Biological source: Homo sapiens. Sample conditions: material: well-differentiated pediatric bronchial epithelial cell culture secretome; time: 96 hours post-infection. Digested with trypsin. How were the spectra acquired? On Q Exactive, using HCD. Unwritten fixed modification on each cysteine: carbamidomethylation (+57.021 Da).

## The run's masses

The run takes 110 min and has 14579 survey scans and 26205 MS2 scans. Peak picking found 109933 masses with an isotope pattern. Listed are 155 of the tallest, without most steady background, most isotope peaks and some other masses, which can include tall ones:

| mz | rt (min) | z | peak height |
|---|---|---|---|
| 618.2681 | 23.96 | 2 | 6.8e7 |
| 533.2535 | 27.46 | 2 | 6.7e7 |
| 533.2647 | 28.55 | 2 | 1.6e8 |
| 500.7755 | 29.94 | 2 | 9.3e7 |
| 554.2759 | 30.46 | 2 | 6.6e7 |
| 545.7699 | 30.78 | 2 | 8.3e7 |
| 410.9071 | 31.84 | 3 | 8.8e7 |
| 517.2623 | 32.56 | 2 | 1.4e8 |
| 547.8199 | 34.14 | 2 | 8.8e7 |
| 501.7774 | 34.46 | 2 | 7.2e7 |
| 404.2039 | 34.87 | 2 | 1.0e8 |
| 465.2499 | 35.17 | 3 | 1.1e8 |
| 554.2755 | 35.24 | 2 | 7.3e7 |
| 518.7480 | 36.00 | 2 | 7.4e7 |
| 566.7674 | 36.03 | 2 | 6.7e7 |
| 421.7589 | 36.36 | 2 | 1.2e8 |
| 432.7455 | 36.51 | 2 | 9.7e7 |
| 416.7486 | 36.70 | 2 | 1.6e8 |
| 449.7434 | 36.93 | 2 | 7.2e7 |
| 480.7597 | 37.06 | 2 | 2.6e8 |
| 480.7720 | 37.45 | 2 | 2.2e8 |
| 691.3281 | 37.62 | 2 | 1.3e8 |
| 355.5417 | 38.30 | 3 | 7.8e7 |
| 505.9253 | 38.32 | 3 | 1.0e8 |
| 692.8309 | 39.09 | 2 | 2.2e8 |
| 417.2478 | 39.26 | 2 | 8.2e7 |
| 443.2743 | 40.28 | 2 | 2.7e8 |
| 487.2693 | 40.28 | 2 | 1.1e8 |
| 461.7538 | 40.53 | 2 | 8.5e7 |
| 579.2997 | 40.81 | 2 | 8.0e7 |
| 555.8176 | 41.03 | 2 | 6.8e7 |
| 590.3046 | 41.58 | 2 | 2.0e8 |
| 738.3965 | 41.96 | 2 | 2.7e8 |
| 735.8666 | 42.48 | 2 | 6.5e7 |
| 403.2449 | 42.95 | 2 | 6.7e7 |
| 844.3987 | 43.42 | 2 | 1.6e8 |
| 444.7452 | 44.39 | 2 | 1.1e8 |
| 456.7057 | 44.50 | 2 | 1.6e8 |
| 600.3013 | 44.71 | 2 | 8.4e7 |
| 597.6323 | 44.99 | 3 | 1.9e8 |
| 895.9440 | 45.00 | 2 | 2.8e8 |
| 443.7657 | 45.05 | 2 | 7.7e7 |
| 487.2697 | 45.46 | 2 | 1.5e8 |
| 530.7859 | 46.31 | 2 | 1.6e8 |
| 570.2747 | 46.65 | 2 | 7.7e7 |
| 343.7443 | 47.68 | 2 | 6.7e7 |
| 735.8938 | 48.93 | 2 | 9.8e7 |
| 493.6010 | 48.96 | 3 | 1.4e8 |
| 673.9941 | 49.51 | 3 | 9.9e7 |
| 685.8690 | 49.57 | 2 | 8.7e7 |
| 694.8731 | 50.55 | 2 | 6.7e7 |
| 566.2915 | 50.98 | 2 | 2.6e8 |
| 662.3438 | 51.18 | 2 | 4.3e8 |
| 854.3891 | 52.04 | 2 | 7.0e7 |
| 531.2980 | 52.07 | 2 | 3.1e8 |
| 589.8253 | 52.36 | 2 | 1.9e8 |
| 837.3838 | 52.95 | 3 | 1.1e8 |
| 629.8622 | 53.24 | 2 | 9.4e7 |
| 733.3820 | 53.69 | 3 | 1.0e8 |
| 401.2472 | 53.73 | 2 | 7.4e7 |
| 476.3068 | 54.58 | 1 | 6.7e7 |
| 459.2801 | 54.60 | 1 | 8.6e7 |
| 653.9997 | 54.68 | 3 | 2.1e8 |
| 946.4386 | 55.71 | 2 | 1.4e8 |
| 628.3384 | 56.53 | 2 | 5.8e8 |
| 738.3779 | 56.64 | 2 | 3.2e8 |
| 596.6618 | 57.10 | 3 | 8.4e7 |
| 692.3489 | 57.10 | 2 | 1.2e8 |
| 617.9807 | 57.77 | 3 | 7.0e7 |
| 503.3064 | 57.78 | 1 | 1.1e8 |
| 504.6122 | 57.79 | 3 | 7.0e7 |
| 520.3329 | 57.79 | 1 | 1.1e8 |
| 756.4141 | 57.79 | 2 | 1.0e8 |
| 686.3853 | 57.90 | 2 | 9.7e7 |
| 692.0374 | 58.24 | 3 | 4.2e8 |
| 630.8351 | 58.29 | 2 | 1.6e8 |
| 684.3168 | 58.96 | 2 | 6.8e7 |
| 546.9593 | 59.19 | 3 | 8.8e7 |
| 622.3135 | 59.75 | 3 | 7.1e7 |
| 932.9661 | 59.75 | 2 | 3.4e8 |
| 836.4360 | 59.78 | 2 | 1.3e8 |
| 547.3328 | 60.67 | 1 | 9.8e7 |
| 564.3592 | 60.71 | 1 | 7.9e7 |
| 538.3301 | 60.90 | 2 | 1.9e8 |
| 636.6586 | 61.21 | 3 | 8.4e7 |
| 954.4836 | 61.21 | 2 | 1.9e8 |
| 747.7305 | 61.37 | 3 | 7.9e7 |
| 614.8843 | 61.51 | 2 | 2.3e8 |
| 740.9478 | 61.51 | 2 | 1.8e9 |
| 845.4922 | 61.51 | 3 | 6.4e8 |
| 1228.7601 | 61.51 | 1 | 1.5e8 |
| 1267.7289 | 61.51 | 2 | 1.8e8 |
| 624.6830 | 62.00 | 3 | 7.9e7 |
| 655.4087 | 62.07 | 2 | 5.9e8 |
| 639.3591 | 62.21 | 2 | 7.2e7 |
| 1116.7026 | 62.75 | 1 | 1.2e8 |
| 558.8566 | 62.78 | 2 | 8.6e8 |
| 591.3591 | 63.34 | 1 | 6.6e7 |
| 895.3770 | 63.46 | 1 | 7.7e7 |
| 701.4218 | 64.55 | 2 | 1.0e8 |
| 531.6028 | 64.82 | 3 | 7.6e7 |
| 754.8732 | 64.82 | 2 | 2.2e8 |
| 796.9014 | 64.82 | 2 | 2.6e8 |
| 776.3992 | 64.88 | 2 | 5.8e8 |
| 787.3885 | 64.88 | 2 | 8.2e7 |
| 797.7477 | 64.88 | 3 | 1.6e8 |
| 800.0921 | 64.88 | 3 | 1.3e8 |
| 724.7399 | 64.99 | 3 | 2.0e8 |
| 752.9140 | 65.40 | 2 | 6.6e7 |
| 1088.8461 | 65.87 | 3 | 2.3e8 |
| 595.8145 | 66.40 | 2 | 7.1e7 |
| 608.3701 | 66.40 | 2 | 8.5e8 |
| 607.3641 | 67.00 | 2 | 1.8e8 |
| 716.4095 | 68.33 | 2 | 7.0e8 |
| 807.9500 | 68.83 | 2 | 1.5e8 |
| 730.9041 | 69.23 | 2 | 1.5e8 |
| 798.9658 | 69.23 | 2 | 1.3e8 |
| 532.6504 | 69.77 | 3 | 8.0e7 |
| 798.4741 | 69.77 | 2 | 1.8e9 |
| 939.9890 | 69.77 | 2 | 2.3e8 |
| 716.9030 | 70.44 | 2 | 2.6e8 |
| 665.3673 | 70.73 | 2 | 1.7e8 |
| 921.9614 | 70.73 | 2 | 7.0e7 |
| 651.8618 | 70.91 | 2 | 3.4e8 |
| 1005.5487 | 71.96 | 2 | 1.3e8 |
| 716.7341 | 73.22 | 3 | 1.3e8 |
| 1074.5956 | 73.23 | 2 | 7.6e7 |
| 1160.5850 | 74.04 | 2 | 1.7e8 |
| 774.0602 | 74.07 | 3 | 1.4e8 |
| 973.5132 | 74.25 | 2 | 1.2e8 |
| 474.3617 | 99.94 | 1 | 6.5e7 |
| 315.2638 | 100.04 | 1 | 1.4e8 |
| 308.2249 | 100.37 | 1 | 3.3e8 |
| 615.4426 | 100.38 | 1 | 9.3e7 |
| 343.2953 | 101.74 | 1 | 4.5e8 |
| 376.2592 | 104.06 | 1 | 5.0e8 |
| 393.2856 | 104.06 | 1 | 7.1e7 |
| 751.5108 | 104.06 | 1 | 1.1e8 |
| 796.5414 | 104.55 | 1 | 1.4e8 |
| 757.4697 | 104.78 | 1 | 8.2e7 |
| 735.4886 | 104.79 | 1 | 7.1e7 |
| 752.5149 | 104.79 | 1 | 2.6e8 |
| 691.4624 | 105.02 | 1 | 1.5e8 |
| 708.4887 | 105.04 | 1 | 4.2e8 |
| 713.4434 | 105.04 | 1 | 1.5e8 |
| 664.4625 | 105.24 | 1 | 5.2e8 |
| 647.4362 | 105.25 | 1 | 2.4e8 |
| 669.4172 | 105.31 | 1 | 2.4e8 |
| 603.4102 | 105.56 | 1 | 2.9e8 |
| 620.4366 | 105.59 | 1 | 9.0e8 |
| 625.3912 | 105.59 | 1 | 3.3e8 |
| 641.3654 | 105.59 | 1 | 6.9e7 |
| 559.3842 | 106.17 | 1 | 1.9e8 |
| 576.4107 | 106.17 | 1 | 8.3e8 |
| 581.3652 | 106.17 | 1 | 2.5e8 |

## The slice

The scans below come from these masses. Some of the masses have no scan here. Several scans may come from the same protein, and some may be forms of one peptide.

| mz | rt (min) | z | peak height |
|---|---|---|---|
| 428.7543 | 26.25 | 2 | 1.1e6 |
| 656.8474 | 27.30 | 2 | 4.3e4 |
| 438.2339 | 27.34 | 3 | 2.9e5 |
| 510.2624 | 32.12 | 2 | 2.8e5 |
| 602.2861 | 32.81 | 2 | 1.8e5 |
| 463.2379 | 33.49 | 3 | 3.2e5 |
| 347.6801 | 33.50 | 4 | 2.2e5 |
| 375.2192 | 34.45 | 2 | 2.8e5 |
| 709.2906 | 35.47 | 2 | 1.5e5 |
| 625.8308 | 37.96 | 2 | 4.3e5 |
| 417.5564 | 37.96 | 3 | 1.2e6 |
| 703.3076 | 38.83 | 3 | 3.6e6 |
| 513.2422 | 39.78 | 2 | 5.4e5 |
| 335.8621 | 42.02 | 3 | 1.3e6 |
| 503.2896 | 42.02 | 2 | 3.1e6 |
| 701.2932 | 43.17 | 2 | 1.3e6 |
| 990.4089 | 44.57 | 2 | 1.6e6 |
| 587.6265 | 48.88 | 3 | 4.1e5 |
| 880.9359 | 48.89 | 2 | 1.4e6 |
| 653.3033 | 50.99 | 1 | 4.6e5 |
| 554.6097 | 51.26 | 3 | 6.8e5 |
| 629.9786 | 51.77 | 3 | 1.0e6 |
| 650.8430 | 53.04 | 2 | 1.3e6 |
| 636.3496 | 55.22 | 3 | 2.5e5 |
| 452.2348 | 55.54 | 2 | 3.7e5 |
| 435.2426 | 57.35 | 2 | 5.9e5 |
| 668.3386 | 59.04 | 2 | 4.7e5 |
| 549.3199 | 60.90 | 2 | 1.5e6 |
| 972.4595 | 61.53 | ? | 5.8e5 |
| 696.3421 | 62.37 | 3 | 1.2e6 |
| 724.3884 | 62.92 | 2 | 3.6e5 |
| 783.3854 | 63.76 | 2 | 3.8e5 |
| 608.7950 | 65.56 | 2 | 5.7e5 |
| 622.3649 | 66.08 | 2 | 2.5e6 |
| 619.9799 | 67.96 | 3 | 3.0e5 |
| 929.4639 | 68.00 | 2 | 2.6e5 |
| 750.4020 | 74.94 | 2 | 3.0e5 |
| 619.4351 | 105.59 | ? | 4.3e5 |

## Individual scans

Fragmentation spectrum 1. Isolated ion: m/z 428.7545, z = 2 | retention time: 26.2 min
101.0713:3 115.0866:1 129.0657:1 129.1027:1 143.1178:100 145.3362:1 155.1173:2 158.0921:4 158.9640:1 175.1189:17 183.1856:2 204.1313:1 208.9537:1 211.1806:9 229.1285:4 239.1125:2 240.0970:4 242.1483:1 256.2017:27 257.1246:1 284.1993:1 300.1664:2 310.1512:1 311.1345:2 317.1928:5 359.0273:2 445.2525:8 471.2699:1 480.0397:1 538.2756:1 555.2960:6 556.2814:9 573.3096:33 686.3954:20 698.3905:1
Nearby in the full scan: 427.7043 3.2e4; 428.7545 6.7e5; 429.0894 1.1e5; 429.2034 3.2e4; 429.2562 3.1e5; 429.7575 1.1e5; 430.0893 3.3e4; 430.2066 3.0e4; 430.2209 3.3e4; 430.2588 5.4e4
Proposed peptide: GILQAAAGR (near certain)
Protein: Metal transporter CNNM2 (CNNM2, Q9H8M5)
What each peak is:
101.0713: imm. Q
129.0657: int(AG)
143.1178: a2
158.0921: y1-17
175.1189: y1
242.1483: int(LQ)
256.2017: a3
284.1993: b3
445.2525: y5
556.2814: y6-17
573.3096: y6
686.3954: y7

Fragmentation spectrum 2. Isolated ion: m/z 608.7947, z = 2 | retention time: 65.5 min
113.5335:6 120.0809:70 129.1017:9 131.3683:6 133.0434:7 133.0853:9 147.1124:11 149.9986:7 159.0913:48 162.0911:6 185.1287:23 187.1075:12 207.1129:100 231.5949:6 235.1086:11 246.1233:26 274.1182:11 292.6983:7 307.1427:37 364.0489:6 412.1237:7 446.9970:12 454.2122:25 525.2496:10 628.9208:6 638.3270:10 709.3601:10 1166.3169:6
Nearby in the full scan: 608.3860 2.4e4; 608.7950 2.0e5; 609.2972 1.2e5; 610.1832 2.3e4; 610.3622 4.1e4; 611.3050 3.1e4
Proposed peptide: SFSWALAFCK (near certain)
Protein: 4-galactosyl-N-acetylglucosaminide 3-alpha-L-fucosyltransferase FUT6 (FUT6, P51993) (or a close relative)
What each peak is:
120.0809: imm. F
129.1017: y1-18
133.0434: imm. C(cam)
147.1124: y1
159.0913: imm. W
185.1287: int(AL)
207.1129: a2
235.1086: b2
246.1233: int(SW-28)
274.1182: int(SW)
307.1427: y2
454.2122: y3
525.2496: y4
638.3270: y5
709.3601: y6

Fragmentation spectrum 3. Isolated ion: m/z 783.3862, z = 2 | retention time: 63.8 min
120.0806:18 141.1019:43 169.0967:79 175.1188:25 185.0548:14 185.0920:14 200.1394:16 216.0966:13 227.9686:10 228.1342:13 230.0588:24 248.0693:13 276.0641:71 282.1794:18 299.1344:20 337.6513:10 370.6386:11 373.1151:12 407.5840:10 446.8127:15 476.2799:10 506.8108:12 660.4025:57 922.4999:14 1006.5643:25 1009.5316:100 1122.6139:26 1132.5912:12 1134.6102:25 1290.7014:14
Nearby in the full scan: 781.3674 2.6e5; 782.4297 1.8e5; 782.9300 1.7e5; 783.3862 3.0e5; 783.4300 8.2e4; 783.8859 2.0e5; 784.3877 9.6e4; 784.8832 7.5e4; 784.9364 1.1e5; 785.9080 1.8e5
Proposed peptide: CDPALSFDAISTLR (near certain)
Protein: Stromelysin-2 (MMP10, P09238)
What each peak is:
120.0806: imm. F
141.1019: int(PA-28)
169.0967: int(PA)
175.1188: y1
248.0693: a2
276.0641: b2
282.1794: int(PAL)
373.1151: b3
476.2799: y4
660.4025: y6
922.4999: y8
1009.5316: y9
1122.6139: y10
1290.7014: y12

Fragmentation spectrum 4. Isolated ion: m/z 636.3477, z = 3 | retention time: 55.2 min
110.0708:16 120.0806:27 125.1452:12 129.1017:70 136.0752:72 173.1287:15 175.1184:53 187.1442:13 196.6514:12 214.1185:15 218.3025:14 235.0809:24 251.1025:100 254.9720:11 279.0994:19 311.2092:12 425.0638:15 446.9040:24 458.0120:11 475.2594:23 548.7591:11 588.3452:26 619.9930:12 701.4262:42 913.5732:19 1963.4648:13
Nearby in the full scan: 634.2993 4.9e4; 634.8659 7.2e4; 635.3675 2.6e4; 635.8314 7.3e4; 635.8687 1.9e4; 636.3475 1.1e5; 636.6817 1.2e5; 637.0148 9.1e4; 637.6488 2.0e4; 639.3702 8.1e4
Proposed peptide: DYNVTAN(+0.98)SKLVIITAGAR (toss-up); DYN(+0.98)VTANSKLVIITAGAR (toss-up)
Protein: L-lactate dehydrogenase A chain (LDHA, P00338)
What each peak is, taking the likeliest candidate:
136.0752: imm. Y
175.1184: y1
214.1185: int(NV)
251.1025: a2
279.0994: b2
475.2594: y5
588.3452: y6
701.4262: y7
913.5732: y9

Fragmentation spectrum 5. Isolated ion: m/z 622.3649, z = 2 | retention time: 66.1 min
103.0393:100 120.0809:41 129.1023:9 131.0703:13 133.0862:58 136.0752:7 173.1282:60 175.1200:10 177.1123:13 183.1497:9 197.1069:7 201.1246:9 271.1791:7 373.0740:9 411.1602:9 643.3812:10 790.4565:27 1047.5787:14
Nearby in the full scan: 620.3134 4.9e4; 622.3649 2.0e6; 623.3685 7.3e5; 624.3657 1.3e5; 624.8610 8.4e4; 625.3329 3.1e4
Proposed peptide: no reliable match

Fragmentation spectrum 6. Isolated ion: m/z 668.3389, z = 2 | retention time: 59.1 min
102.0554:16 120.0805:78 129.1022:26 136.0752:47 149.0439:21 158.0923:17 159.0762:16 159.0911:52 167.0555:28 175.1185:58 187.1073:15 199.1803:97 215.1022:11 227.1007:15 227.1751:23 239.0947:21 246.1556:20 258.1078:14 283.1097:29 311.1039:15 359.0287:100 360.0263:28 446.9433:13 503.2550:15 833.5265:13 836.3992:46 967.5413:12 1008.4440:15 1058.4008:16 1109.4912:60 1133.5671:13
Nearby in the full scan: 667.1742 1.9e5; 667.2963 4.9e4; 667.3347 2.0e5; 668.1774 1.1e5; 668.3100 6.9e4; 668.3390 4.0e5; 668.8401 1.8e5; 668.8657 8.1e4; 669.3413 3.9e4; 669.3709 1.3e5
Proposed peptide: ILTGDWFQEAR (near certain)
Protein: Synaptotagmin-like protein 1 (SYTL1, Q8IYJ3)
What each peak is:
102.0554: imm. E
120.0805: imm. F
158.0923: y1-17
159.0762: int(TG)
159.0911: imm. W
175.1185: y1
199.1803: a2
227.1751: b2
246.1556: y2
258.1078: int(QE)
503.2550: y4
836.3992: y6
1008.4440: y8
1109.4912: y9

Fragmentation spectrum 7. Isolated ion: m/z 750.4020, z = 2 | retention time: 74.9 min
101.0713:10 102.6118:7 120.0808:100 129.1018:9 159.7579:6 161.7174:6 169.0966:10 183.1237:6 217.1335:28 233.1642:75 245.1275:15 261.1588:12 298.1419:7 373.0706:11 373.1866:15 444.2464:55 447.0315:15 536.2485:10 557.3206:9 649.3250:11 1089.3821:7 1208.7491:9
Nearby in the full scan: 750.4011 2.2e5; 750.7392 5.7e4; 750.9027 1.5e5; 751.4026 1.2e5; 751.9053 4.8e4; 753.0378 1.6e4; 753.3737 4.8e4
Proposed peptide: FLFPFQYLPAEK (very likely)
Protein: Fer-1-like protein 6 (FER1L6, Q2WGJ9)
What each peak is:
101.0713: imm. Q
120.0808: imm. F
129.1018: y1-18
169.0966: int(PA)
217.1335: int(FP-28)
233.1642: a2
245.1275: int(FP)
261.1588: b2
298.1419: int(PAE)
373.1866: int(PFQ)
444.2464: y4
536.2485: int(PFQY)
557.3206: y5

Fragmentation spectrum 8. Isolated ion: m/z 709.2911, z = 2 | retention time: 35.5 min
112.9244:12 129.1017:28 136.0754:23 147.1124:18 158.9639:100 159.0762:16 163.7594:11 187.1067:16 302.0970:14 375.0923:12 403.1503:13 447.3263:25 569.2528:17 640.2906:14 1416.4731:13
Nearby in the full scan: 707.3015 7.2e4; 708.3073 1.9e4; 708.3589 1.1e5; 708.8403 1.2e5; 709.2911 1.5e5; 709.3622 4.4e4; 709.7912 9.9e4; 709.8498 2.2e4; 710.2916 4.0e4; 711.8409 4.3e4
Proposed peptide: TGEDVEM(+15.99)ACSFR (very likely)
Protein: V-set and transmembrane domain-containing protein 2-like protein (VSTM2L, Q96N03)
What each peak is:
159.0762: b2
403.1503: b4
569.2528: y4
640.2906: y5

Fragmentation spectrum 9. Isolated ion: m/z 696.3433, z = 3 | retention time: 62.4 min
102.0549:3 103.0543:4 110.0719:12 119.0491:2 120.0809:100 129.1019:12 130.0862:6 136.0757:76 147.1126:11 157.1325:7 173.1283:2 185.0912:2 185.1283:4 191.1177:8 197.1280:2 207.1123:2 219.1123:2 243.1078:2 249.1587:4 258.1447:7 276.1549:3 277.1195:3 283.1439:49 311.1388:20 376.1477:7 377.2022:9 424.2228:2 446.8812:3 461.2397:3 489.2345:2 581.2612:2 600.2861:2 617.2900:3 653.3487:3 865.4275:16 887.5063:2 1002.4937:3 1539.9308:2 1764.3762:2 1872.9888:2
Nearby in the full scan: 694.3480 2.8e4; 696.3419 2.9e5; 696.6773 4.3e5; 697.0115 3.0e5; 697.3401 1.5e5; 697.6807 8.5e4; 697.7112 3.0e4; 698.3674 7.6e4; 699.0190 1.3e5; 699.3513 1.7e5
Proposed peptide: FYLAFENSLHPDYITEK (near certain)
Protein: 4-galactosyl-N-acetylglucosaminide 3-alpha-L-fucosyltransferase FUT6 (FUT6, P51993) (or a close relative)
What each peak is:
102.0549: imm. E
110.0719: imm. H
120.0809: imm. F
129.1019: y1-18
130.0862: y1-17
136.0757: imm. Y
147.1126: y1
157.1325: int(LA-28)
185.1283: int(LA)
191.1177: int(AF-28)
219.1123: int(AF)
258.1447: y2-18
276.1549: y2
277.1195: int(FE)
283.1439: a2
311.1388: b2
376.1477: int(PDY)
377.2022: y3
424.2228: b3
461.2397: int(LAFE)
489.2345: int(PDYI)
653.3487: y5
865.4275: y7
1002.4937: y8

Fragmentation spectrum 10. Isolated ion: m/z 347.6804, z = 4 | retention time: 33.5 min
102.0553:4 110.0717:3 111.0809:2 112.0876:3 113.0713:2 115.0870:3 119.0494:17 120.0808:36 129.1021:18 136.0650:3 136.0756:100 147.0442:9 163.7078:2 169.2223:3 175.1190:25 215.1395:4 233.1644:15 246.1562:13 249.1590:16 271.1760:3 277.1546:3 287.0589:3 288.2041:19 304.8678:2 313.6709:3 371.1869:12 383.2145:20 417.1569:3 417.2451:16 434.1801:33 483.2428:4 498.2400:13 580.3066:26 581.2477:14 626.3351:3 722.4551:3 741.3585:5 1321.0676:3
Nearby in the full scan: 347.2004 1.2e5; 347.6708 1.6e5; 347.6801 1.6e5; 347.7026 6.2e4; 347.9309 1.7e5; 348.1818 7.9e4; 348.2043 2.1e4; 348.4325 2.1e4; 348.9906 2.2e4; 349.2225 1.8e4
Proposed peptide: YLQELDKDHAR (near certain)
Protein: 4-galactosyl-N-acetylglucosaminide 3-alpha-L-fucosyltransferase FUT6 (FUT6, P51993) (or a close relative)
What each peak is:
102.0553: imm. E
110.0717: imm. H
112.0876: imm. R-17
136.0756: imm. Y
175.1190: y1
246.1562: y2
249.1590: a2
277.1546: b2
313.6709: y5^2
371.1869: y6^2
383.2145: y3
483.2428: y8-18^2
498.2400: y4
626.3351: y5
741.3585: y6

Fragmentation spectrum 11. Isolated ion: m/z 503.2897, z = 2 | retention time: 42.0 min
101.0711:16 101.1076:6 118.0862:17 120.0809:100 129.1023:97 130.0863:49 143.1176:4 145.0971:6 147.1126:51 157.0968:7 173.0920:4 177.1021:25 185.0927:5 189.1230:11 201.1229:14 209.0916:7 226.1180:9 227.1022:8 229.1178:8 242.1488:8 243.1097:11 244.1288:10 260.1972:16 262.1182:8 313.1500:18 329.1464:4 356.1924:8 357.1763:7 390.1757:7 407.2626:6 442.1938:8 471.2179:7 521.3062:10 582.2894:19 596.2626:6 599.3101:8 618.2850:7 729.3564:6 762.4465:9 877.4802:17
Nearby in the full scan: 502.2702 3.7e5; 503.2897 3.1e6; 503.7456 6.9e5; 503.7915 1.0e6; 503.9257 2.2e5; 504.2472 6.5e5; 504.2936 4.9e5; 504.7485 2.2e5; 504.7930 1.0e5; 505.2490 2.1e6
Proposed peptide: KDLQNFLK (near certain)
Protein: Protein S100-A9 (S100A9, P06702)
What each peak is:
101.0711: imm. Q
101.1076: a1
120.0809: imm. F
129.1023: y1-18
130.0863: y1-17
147.1126: y1
201.1229: int(DL-28)
226.1180: b2-18
227.1022: b2-17
229.1178: int(DL)
242.1488: int(LQ)
243.1097: int(QN)
244.1288: b2
260.1972: y2
262.1182: int(NF)
356.1924: int(LQN)
357.1763: int(DLQ)
390.1757: int(QNF)
407.2626: y3
471.2179: int(DLQN)
521.3062: y4
582.2894: b5-17
599.3101: b5
729.3564: b6-17
762.4465: y6
877.4802: y7

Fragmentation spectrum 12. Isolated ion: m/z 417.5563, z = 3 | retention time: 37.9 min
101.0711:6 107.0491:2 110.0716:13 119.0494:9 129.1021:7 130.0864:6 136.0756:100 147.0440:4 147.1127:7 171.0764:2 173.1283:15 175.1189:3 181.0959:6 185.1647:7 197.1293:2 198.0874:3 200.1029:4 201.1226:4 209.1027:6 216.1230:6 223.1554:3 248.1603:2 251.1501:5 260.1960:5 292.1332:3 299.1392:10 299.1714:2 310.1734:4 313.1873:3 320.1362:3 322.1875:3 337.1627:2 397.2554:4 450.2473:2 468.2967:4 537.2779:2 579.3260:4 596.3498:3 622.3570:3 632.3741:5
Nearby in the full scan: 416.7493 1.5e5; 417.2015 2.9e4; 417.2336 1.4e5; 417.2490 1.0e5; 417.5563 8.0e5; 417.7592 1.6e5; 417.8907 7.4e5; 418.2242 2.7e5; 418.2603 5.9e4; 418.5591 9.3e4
Proposed peptide: YYQSLQAHLK (near certain)
Protein: 4-galactosyl-N-acetylglucosaminide 3-alpha-L-fucosyltransferase FUT6 (FUT6, P51993) (or a close relative)
What each peak is:
101.0711: imm. Q
110.0716: imm. H
129.1021: y1-18
130.0864: y1-17
136.0756: imm. Y
147.1127: y1
173.1283: int(SL-28)
200.1029: int(QA)
201.1226: int(SL)
209.1027: int(AH)
223.1554: int(HL-28)
251.1501: int(HL)
260.1960: y2
299.1392: a2
313.1873: int(LQA)
322.1875: int(AHL)
337.1627: int(QAH)
397.2554: y3
450.2473: int(LQAH)
468.2967: y4
579.3260: y5-17
596.3498: y5

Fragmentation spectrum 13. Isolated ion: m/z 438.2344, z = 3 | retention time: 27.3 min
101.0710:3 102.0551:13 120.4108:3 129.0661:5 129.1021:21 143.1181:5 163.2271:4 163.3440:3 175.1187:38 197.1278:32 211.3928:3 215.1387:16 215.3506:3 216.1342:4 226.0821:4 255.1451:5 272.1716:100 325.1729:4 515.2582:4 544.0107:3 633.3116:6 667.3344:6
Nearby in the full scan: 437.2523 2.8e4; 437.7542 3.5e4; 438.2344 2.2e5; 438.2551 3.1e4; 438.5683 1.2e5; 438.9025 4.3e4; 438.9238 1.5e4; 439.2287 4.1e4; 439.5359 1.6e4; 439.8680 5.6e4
Proposed peptide: TLGTPTQPGSTPR (very likely)
Protein: Nucleoporin NUP35 (NUP35, Q8NFH5)
What each peak is:
101.0710: imm. Q
175.1187: y1
197.1278: b2-18
215.1387: b2
255.1451: y2-17
272.1716: y2

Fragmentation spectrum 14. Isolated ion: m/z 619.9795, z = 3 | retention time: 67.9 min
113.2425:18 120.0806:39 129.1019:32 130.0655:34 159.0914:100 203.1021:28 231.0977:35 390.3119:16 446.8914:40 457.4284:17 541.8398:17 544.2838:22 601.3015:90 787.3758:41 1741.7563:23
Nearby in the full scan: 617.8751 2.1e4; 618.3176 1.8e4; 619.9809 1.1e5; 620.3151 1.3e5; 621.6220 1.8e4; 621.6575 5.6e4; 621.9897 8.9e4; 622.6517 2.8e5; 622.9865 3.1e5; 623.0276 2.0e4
Proposed peptide: TELVAWAVSNWGPNSAR (very likely)
Protein: 4-galactosyl-N-acetylglucosaminide 3-alpha-L-fucosyltransferase FUT6 (FUT6, P51993)
What each peak is:
159.0914: imm. W
203.1021: a2
231.0977: b2
544.2838: y5
601.3015: y6
787.3758: y7

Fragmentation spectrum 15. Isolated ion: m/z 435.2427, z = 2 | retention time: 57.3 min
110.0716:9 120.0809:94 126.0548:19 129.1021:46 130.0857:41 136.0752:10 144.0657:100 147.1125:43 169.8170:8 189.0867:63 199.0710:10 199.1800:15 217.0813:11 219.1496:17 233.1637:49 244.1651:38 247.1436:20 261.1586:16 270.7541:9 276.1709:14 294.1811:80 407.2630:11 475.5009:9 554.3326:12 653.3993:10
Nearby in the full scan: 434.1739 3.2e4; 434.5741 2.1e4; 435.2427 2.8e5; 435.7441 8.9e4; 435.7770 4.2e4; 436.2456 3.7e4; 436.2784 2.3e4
Proposed peptide: DTVFIFK (near certain)
Protein: Stromelysin-2 (MMP10, P09238)
What each peak is:
120.0809: imm. F
129.1021: y1-18
130.0857: y1-17
147.1125: y1
189.0867: a2
199.0710: b2-18
217.0813: b2
219.1496: int(VF-28)
233.1637: int(FI-28)
247.1436: int(VF)
261.1586: int(FI)
276.1709: y2-18
294.1811: y2
407.2630: y3
554.3326: y4
653.3993: y5

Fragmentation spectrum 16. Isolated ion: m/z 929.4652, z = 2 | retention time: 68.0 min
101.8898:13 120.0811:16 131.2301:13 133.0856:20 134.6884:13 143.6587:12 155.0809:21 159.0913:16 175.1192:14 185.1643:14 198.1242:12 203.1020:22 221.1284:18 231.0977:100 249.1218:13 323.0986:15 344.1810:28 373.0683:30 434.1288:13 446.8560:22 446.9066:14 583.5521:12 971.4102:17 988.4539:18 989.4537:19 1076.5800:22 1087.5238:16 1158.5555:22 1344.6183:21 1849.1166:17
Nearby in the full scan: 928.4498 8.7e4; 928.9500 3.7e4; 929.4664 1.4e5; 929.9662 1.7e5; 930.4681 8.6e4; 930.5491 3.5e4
Proposed peptide: TELVAWAVSNWGPNSAR (very likely)
Protein: 4-galactosyl-N-acetylglucosaminide 3-alpha-L-fucosyltransferase FUT6 (FUT6, P51993)
What each peak is:
155.0809: int(GP)
159.0913: imm. W
175.1192: y1
203.1020: a2
231.0977: b2
344.1810: b3
988.4539: y9
989.4537: y9 M+1
1087.5238: y10
1158.5555: y11
1344.6183: y12

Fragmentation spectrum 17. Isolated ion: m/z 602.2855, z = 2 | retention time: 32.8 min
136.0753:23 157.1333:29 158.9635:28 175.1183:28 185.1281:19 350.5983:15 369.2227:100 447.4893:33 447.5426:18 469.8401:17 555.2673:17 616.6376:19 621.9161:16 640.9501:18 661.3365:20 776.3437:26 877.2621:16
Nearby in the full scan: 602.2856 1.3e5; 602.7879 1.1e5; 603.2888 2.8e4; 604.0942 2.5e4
Proposed peptide: LADQDYEPPR (near certain)
Protein: Fer-1-like protein 6 (FER1L6, Q2WGJ9)
What each peak is:
136.0753: imm. Y
157.1333: a2
175.1183: y1
185.1281: b2
369.2227: y3
661.3365: y5
776.3437: y6

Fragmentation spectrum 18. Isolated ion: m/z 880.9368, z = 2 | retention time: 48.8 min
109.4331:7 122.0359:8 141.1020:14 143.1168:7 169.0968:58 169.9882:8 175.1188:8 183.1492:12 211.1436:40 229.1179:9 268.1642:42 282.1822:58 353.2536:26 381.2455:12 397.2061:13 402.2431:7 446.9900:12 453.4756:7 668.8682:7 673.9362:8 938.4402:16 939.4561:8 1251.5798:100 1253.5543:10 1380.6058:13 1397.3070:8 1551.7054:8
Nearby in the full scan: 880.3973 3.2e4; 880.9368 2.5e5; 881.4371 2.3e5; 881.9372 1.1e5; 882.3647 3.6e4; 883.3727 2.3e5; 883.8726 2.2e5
Proposed peptide: LPAVEPTDQAQYLCR (very likely)
Protein: Basement membrane-specific heparan sulfate proteoglycan core protein (HSPG2, P98160)
What each peak is:
141.1020: int(PA-28)
169.0968: int(PA)
175.1188: y1
183.1492: a2
211.1436: b2
229.1179: int(VE)
268.1642: int(PAV)
282.1822: b3
353.2536: a4
381.2455: b4
397.2061: int(PAVE)
938.4402: y7
1251.5798: y10
1380.6058: y11

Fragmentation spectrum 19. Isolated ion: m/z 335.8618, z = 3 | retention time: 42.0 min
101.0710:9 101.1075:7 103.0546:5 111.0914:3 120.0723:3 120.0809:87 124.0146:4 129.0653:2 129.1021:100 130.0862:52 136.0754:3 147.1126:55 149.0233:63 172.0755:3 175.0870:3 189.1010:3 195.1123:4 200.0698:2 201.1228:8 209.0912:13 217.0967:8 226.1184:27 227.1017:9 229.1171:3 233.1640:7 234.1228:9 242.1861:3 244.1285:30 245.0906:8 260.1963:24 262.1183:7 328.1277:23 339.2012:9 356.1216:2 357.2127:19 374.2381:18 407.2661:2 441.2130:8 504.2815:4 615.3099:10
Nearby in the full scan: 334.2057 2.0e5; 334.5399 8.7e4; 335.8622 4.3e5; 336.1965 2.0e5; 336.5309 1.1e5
The same neutral mass as scan 11, in a different charge state and at about the same time. Shared peaks include scan 11's b2, y1, y2 and y3.
Proposed peptide: KDLQNFLK (near certain)
Protein: Protein S100-A9 (S100A9, P06702)
What each peak is:
101.0710: imm. Q
101.1075: a1
120.0809: imm. F
129.1021: y1-18
130.0862: y1-17
147.1126: y1
201.1228: int(DL-28)
226.1184: b2-18
227.1017: b2-17
229.1171: int(DL)
234.1228: int(NF-28)
242.1861: y2-18
244.1285: b2
260.1963: y2
262.1183: int(NF)
339.2012: b3-18
357.2127: b3
407.2661: y3
504.2815: y4-17

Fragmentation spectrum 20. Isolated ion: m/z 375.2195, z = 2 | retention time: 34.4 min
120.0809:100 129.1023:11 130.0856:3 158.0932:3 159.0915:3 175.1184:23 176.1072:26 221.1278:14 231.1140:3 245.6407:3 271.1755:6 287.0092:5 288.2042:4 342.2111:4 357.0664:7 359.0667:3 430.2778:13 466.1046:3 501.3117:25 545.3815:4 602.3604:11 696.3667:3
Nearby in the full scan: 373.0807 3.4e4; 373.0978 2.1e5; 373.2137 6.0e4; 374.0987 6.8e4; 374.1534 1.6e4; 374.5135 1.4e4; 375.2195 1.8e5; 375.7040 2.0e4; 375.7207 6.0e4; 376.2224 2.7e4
Proposed peptide: FTAAALR (near certain)
Protein: N-acetyllactosaminide beta-1,3-N-acetylglucosaminyltransferase 3 (B3GNT3, Q9Y2A9)
What each peak is:
120.0809: imm. F
158.0932: y1-17
175.1184: y1
221.1278: a2
231.1140: b2-18
271.1755: y2-17
288.2042: y2
342.2111: y3-17
430.2778: y4
501.3117: y5
602.3604: y6

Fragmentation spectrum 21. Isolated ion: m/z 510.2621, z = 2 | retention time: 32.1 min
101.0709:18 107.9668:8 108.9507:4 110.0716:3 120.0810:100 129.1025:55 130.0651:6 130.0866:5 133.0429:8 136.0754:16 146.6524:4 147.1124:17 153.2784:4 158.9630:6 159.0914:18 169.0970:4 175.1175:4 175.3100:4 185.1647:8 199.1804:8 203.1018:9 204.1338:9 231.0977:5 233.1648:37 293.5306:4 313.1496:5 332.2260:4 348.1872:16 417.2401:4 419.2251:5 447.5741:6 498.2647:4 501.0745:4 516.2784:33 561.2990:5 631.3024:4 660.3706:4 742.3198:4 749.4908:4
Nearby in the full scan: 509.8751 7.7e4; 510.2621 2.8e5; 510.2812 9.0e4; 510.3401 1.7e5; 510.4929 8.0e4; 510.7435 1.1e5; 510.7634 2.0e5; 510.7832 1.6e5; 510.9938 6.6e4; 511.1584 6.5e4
Proposed peptide: FLQDPAGSGK (near certain)
Protein: Cadherin-related family member 3 (CDHR3, Q6ZTQ4)
What each peak is:
101.0709: imm. Q
120.0810: imm. F
129.1025: y1-18
130.0866: y1-17
147.1124: y1
169.0970: int(PA)
204.1338: y2
233.1648: a2
313.1496: int(PAGS)
348.1872: y4
419.2251: y5
498.2647: y6-18
516.2784: y6
631.3024: y7

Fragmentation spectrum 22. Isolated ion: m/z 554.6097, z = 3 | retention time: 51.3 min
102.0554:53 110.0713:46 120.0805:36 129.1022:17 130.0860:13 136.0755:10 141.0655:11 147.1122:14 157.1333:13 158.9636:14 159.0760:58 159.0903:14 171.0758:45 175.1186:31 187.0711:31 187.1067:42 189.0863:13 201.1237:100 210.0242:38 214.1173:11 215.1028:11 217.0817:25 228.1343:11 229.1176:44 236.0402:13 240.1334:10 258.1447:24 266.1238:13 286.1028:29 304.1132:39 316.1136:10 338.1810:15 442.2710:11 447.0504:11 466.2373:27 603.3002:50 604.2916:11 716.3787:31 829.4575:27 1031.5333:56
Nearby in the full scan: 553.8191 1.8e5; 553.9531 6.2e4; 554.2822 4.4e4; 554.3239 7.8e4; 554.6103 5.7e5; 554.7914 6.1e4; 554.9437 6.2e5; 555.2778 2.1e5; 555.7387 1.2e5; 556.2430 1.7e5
Proposed peptide: VESTDVSDLLHQYR (near certain)
Protein: Proteasome subunit beta type-8 (PSMB8, P28062)
What each peak is:
102.0554: imm. E
110.0713: imm. H
136.0755: imm. Y
171.0758: int(ST-18)
175.1186: y1
187.1067: int(VS)
189.0863: int(ST)
201.1237: a2
215.1028: int(DV)
217.0817: int(ES)
229.1176: b2
266.1238: int(HQ)
286.1028: int(STD-18)
304.1132: int(STD)
338.1810: y2
466.2373: y3
603.3002: y4
716.3787: y5
829.4575: y6
1031.5333: y8

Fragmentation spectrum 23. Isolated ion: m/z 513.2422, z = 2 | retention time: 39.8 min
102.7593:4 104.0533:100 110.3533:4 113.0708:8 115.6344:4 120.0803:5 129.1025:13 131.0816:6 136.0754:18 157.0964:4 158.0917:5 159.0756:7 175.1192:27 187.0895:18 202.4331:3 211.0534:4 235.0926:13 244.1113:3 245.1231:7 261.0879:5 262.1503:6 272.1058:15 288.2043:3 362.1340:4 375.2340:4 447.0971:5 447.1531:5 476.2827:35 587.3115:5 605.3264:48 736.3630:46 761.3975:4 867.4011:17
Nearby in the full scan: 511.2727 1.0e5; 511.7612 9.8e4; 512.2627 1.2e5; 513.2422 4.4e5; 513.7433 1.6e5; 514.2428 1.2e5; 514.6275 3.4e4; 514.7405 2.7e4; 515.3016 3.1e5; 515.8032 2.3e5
Proposed peptide: GTMMETLSR (near certain)
Protein: 4-galactosyl-N-acetylglucosaminide 3-alpha-L-fucosyltransferase FUT6 (FUT6, P51993) (or a close relative)
What each peak is:
104.0533: imm. M
131.0816: a2
158.0917: y1-17
159.0756: b2
175.1192: y1
245.1231: y2-17
261.0879: int(ME)
262.1503: y2
272.1058: b3-18
362.1340: int(MET)
375.2340: y3
476.2827: y4
587.3115: y5-18
605.3264: y5
736.3630: y6
867.4011: y7

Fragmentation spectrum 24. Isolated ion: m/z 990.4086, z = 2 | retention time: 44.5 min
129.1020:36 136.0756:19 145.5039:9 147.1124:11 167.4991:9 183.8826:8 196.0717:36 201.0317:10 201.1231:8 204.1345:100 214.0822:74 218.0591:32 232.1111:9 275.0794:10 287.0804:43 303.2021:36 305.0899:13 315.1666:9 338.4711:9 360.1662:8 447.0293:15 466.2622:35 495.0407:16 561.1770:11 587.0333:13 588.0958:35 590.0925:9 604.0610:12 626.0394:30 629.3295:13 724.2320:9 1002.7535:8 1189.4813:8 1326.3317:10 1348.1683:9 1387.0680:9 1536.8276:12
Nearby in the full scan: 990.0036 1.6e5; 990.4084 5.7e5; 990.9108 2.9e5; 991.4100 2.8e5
Proposed peptide: GCSLNCVDDSQDYYVGK (near certain)
Protein: Prostate stem cell antigen (PSCA, O43653)
What each peak is:
129.1020: y1-18
136.0756: imm. Y
147.1124: y1
201.1231: int(SL)
204.1345: y2
218.0591: b2
275.0794: int(NC)
287.0804: b3-18
303.2021: y3
305.0899: b3
315.1666: int(SLN)
466.2622: y4
629.3295: y5
1189.4813: y10

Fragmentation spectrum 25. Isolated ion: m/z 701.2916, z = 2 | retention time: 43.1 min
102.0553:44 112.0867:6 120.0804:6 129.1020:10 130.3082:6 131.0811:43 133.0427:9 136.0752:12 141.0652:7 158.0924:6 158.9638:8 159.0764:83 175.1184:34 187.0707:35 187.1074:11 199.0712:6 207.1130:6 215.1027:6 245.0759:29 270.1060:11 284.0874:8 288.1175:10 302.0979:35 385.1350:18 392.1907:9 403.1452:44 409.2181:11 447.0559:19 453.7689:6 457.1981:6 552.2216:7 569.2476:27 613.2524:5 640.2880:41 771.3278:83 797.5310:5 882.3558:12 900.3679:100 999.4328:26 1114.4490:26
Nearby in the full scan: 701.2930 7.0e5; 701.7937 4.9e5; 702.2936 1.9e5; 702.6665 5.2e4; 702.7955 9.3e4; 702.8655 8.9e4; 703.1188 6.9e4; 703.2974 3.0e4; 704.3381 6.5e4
Compared with scan 8, the neutral mass is about 16.00 Da lighter. Recurring here: scan 8's b2, b4, y4 and y5.
Proposed peptide: TGEDVEMACSFR (near certain)
Protein: V-set and transmembrane domain-containing protein 2-like protein (VSTM2L, Q96N03)
What each peak is:
102.0553: imm. E
112.0867: imm. R-17
120.0804: imm. F
131.0811: a2
133.0427: imm. C(cam)
141.0652: b2-18
158.0924: y1-17
159.0764: b2
175.1184: y1
187.0707: int(GE)
187.1074: int(DV-28)
215.1027: int(DV)
245.0759: int(ED)
270.1060: b3-18
284.0874: int(GED-18)
288.1175: b3
302.0979: int(GED)
385.1350: b4-18
392.1907: y3-17
403.1452: b4
409.2181: y3
552.2216: y4-17
569.2476: y4
613.2524: b6-18
640.2880: y5
771.3278: y6
882.3558: y7-18
900.3679: y7
999.4328: y8
1114.4490: y9

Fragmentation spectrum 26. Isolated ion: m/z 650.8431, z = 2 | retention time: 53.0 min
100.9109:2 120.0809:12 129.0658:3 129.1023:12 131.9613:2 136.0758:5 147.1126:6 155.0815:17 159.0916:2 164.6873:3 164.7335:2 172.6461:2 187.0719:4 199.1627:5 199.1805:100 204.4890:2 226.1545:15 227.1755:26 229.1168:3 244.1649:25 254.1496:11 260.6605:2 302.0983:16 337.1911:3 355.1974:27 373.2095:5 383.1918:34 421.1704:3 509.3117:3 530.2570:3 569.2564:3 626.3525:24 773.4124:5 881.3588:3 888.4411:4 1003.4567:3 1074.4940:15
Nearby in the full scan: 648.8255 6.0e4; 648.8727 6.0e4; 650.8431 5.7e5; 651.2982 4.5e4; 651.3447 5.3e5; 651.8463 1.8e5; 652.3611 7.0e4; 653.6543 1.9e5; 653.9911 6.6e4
Proposed peptide: LIADDFPGVEPK (near certain)
Protein: Stromelysin-2 (MMP10, P09238)
What each peak is:
120.0809: imm. F
129.1023: y1-18
147.1126: y1
155.0815: int(PG)
187.0719: int(AD)
199.1805: a2
226.1545: y2-18
227.1755: b2
229.1168: int(VE)
244.1649: y2
254.1496: int(PGV)
302.0983: int(ADD)
355.1974: y3-18
373.2095: y3
383.1918: int(PGVE)
626.3525: y6
773.4124: y7
888.4411: y8
1003.4567: y9
1074.4940: y10

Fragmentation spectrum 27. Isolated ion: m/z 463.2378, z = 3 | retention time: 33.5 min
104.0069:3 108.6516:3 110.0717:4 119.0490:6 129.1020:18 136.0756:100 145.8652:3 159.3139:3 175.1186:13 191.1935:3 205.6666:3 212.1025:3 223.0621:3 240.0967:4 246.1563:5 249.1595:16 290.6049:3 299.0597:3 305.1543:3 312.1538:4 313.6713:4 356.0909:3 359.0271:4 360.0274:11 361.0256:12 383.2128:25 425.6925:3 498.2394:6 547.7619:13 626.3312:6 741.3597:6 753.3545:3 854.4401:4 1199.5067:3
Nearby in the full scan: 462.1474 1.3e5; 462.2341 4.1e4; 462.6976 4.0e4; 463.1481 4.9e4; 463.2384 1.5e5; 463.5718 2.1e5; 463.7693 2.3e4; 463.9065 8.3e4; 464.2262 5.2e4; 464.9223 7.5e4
Same neutral mass as scan 10, at another charge and at about the same time. Shared peaks include that scan's y1, y2, y3, y4, y5, y5^2 and y6.
Proposed peptide: YLQELDKDHAR (near certain)
Protein: 4-galactosyl-N-acetylglucosaminide 3-alpha-L-fucosyltransferase FUT6 (FUT6, P51993) (or a close relative)
What each peak is:
110.0717: imm. H
136.0756: imm. Y
175.1186: y1
246.1563: y2
249.1595: a2
305.1543: y5-17^2
313.6713: y5^2
383.2128: y3
498.2394: y4
547.7619: y9-17^2
626.3312: y5
741.3597: y6
854.4401: y7

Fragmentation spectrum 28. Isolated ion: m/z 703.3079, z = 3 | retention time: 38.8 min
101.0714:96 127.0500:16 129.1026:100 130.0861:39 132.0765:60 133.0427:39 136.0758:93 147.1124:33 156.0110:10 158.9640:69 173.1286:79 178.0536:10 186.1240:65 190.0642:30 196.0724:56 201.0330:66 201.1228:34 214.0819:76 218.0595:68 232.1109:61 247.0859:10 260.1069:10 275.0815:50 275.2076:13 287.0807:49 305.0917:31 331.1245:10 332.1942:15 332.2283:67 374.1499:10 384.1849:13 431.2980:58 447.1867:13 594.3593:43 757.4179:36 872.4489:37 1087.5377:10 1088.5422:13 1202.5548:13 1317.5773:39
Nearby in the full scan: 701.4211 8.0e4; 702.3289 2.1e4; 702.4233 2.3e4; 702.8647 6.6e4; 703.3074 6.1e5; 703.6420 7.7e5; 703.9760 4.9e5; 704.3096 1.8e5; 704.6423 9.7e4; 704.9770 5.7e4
Compared with scan 24, the neutral mass is about 128.10 Da heavier. The peaks in common include that scan's b2, b3 and y1. Moved by the same mass: scan 24's y2 to 332.2283 (y3 here), y3 to 431.2980 (y4 here), y4 to 594.3593 (y5 here), y5 to 757.4179 (y6 here), y10 to 1317.5773 (y11 here).
Proposed peptide: GCSLNCVDDSQDYYVGKK (near certain)
Protein: Prostate stem cell antigen (PSCA, O43653)
What each peak is:
101.0714: imm. Q
129.1026: y1-18
130.0861: y1-17
133.0427: imm. C(cam)
136.0758: imm. Y
147.1124: y1
173.1286: int(SL-28)
186.1240: int(GK)
190.0642: a2
201.1228: int(SL)
218.0595: b2
232.1109: int(CV-28)
247.0859: int(NC-28)
260.1069: int(CV)
275.0815: int(NC)
275.2076: y2
287.0807: b3-18
305.0917: b3
331.1245: int(DSQ)
332.2283: y3
374.1499: int(NCV)
431.2980: y4
594.3593: y5
757.4179: y6
872.4489: y7
1087.5377: y9
1088.5422: y9 M+1
1202.5548: y10
1317.5773: y11

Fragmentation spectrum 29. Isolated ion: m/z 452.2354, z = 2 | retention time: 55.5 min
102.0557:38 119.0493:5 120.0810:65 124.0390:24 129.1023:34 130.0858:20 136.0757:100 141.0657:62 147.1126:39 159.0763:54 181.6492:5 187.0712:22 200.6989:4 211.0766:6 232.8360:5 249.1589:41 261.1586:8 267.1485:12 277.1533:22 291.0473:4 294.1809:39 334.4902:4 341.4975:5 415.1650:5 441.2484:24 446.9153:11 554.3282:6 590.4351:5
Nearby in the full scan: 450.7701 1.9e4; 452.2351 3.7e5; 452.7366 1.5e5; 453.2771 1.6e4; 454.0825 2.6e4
Proposed peptide: GEYLFFK (near certain)
Protein: Stromelysin-2 (MMP10, P09238)
What each peak is:
102.0557: imm. E
120.0810: imm. F
129.1023: y1-18
130.0858: y1-17
136.0757: imm. Y
147.1126: y1
159.0763: a2
187.0712: b2
261.1586: int(LF)
277.1533: y2-17
294.1809: y2
441.2484: y3
554.3282: y4

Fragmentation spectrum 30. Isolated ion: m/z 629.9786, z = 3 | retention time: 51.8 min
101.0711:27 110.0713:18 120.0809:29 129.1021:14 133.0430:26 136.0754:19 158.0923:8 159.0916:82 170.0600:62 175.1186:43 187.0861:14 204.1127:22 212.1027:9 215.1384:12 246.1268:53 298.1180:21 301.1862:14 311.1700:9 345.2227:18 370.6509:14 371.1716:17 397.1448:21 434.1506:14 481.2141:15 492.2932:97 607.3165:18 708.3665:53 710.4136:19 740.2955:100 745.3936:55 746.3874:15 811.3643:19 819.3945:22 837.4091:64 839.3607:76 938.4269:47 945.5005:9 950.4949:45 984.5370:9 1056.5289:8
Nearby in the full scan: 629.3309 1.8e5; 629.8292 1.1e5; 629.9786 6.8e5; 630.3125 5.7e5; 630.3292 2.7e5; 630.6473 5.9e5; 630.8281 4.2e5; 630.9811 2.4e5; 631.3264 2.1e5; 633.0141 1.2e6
Proposed peptide: VASHWQQLMLKM(+15.99)EDR (long shot); VASHWQQLM(+15.99)LKMEDR (long shot)
Localization is not certain.
Protein: Triple functional domain protein (TRIO, O75962), if the peptide is right
What each peak is, taking the likeliest candidate:
101.0711: imm. Q
110.0713: imm. H
158.0923: y1-17
159.0916: imm. W
175.1186: y1
819.3945: b7-18
837.4091: b7
938.4269: y7
950.4949: b8

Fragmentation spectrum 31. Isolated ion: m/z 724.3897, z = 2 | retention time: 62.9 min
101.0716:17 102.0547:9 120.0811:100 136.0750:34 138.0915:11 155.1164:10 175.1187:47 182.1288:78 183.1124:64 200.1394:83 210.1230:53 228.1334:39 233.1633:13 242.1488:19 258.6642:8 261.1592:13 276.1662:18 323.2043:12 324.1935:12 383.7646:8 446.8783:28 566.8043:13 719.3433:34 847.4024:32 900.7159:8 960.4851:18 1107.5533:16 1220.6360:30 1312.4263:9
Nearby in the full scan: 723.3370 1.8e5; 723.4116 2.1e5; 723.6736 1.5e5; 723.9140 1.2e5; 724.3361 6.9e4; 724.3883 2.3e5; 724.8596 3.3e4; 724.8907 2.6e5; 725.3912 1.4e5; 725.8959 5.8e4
Proposed peptide: QVLFLQWQETR (near certain)
Protein: N-acetyllactosaminide beta-1,3-N-acetylglucosaminyltransferase 3 (B3GNT3, Q9Y2A9)
What each peak is:
101.0716: a1
102.0547: imm. E
120.0811: imm. F
175.1187: y1
200.1394: a2
210.1230: b2-18
228.1334: b2
233.1633: int(LF-28)
242.1488: int(LQ)
261.1592: int(LF)
276.1662: y2
323.2043: b3-18
324.1935: b3-17
719.3433: y5
847.4024: y6
960.4851: y7
1107.5533: y8
1220.6360: y9

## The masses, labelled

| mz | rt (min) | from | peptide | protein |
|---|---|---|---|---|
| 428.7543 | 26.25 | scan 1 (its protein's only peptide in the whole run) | GILQAAAGR | CNNM2 (rests on one peptide) |
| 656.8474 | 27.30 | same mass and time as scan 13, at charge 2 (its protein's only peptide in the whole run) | TLGTPTQPGSTPR | NUP35 (rests on one peptide) |
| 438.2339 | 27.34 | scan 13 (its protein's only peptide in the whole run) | TLGTPTQPGSTPR | NUP35 (rests on one peptide) |
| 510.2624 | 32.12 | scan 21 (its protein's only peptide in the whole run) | FLQDPAGSGK | CDHR3 (rests on one peptide) |
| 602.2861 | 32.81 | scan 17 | LADQDYEPPR | FER1L6 |
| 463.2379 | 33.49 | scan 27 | YLQELDKDHAR | FUT6 (or a close relative) |
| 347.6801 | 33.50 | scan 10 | YLQELDKDHAR | FUT6 (or a close relative) |
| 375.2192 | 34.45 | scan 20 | FTAAALR | B3GNT3 |
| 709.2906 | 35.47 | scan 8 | TGEDVEM(+15.99)ACSFR | VSTM2L |
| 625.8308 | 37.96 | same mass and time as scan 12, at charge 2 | YYQSLQAHLK | FUT6 (or a close relative) |
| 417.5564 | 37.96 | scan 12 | YYQSLQAHLK | FUT6 (or a close relative) |
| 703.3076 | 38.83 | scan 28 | GCSLNCVDDSQDYYVGKK | PSCA |
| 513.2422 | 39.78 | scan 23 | GTMMETLSR | FUT6 (or a close relative) |
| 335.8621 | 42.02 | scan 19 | KDLQNFLK | S100A9 |
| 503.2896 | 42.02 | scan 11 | KDLQNFLK | S100A9 |
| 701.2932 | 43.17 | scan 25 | TGEDVEMACSFR | VSTM2L |
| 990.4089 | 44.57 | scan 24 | GCSLNCVDDSQDYYVGK | PSCA |
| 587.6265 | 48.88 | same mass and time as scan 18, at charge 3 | LPAVEPTDQAQYLCR | HSPG2 |
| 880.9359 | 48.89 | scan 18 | LPAVEPTDQAQYLCR | HSPG2 |
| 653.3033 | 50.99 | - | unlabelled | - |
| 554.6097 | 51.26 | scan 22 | VESTDVSDLLHQYR | PSMB8 |
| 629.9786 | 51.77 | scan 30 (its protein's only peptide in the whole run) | VASHWQQLMLKM(+15.99)EDR (only a guess) | TRIO, if the peptide is right (rests on one peptide) |
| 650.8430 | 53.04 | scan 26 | LIADDFPGVEPK | MMP10 |
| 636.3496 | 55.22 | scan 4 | DYNVTAN(+0.98)SKLVIITAGAR (uncertain) | LDHA |
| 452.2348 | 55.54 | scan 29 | GEYLFFK | MMP10 |
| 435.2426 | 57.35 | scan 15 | DTVFIFK | MMP10 |
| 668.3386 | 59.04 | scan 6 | ILTGDWFQEAR | SYTL1 |
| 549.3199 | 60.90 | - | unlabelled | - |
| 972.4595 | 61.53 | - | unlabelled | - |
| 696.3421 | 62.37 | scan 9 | FYLAFENSLHPDYITEK | FUT6 (or a close relative) |
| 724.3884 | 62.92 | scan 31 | QVLFLQWQETR | B3GNT3 |
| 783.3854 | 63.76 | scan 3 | CDPALSFDAISTLR | MMP10 |
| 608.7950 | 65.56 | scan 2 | SFSWALAFCK | FUT6 (or a close relative) |
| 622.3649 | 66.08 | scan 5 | unlabelled | - |
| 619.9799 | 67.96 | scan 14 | TELVAWAVSNWGPNSAR | FUT6 |
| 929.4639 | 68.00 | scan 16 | TELVAWAVSNWGPNSAR | FUT6 |
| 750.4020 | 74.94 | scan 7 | FLFPFQYLPAEK | FER1L6 |
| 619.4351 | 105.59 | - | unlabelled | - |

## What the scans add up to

- Scans 2, 9, 10, 12, 14, 16, 23 and 27: 6 peptides of 4-galactosyl-N-acetylglucosaminide 3-alpha-L-fucosyltransferase FUT6 (FUT6, P51993). These scans cover residues 189-205, 208-217, 231-239, 242-258, 304-314 and 329-338 of its 359 residues. 5 of the peptides could also come from a close relative.
- Scans 3, 15, 26 and 29: 4 peptides of Stromelysin-2 (MMP10, P09238). These scans cover residues 289-309, 349-355 and 424-435 of its 476 residues.
- Scans 7 and 17: 2 peptides of Fer-1-like protein 6 (FER1L6, Q2WGJ9). These scans cover residues 925-934 and 1657-1668 of its 1857 residues.
- Scans 20 and 31: 2 peptides of N-acetyllactosaminide beta-1,3-N-acetylglucosaminyltransferase 3 (B3GNT3, Q9Y2A9). These scans cover residues 189-199 and 278-284 of its 372 residues.
- Scans 24 and 28: 2 peptides of Prostate stem cell antigen (PSCA, O43653). These scans cover residues 56-73 of its 114 residues.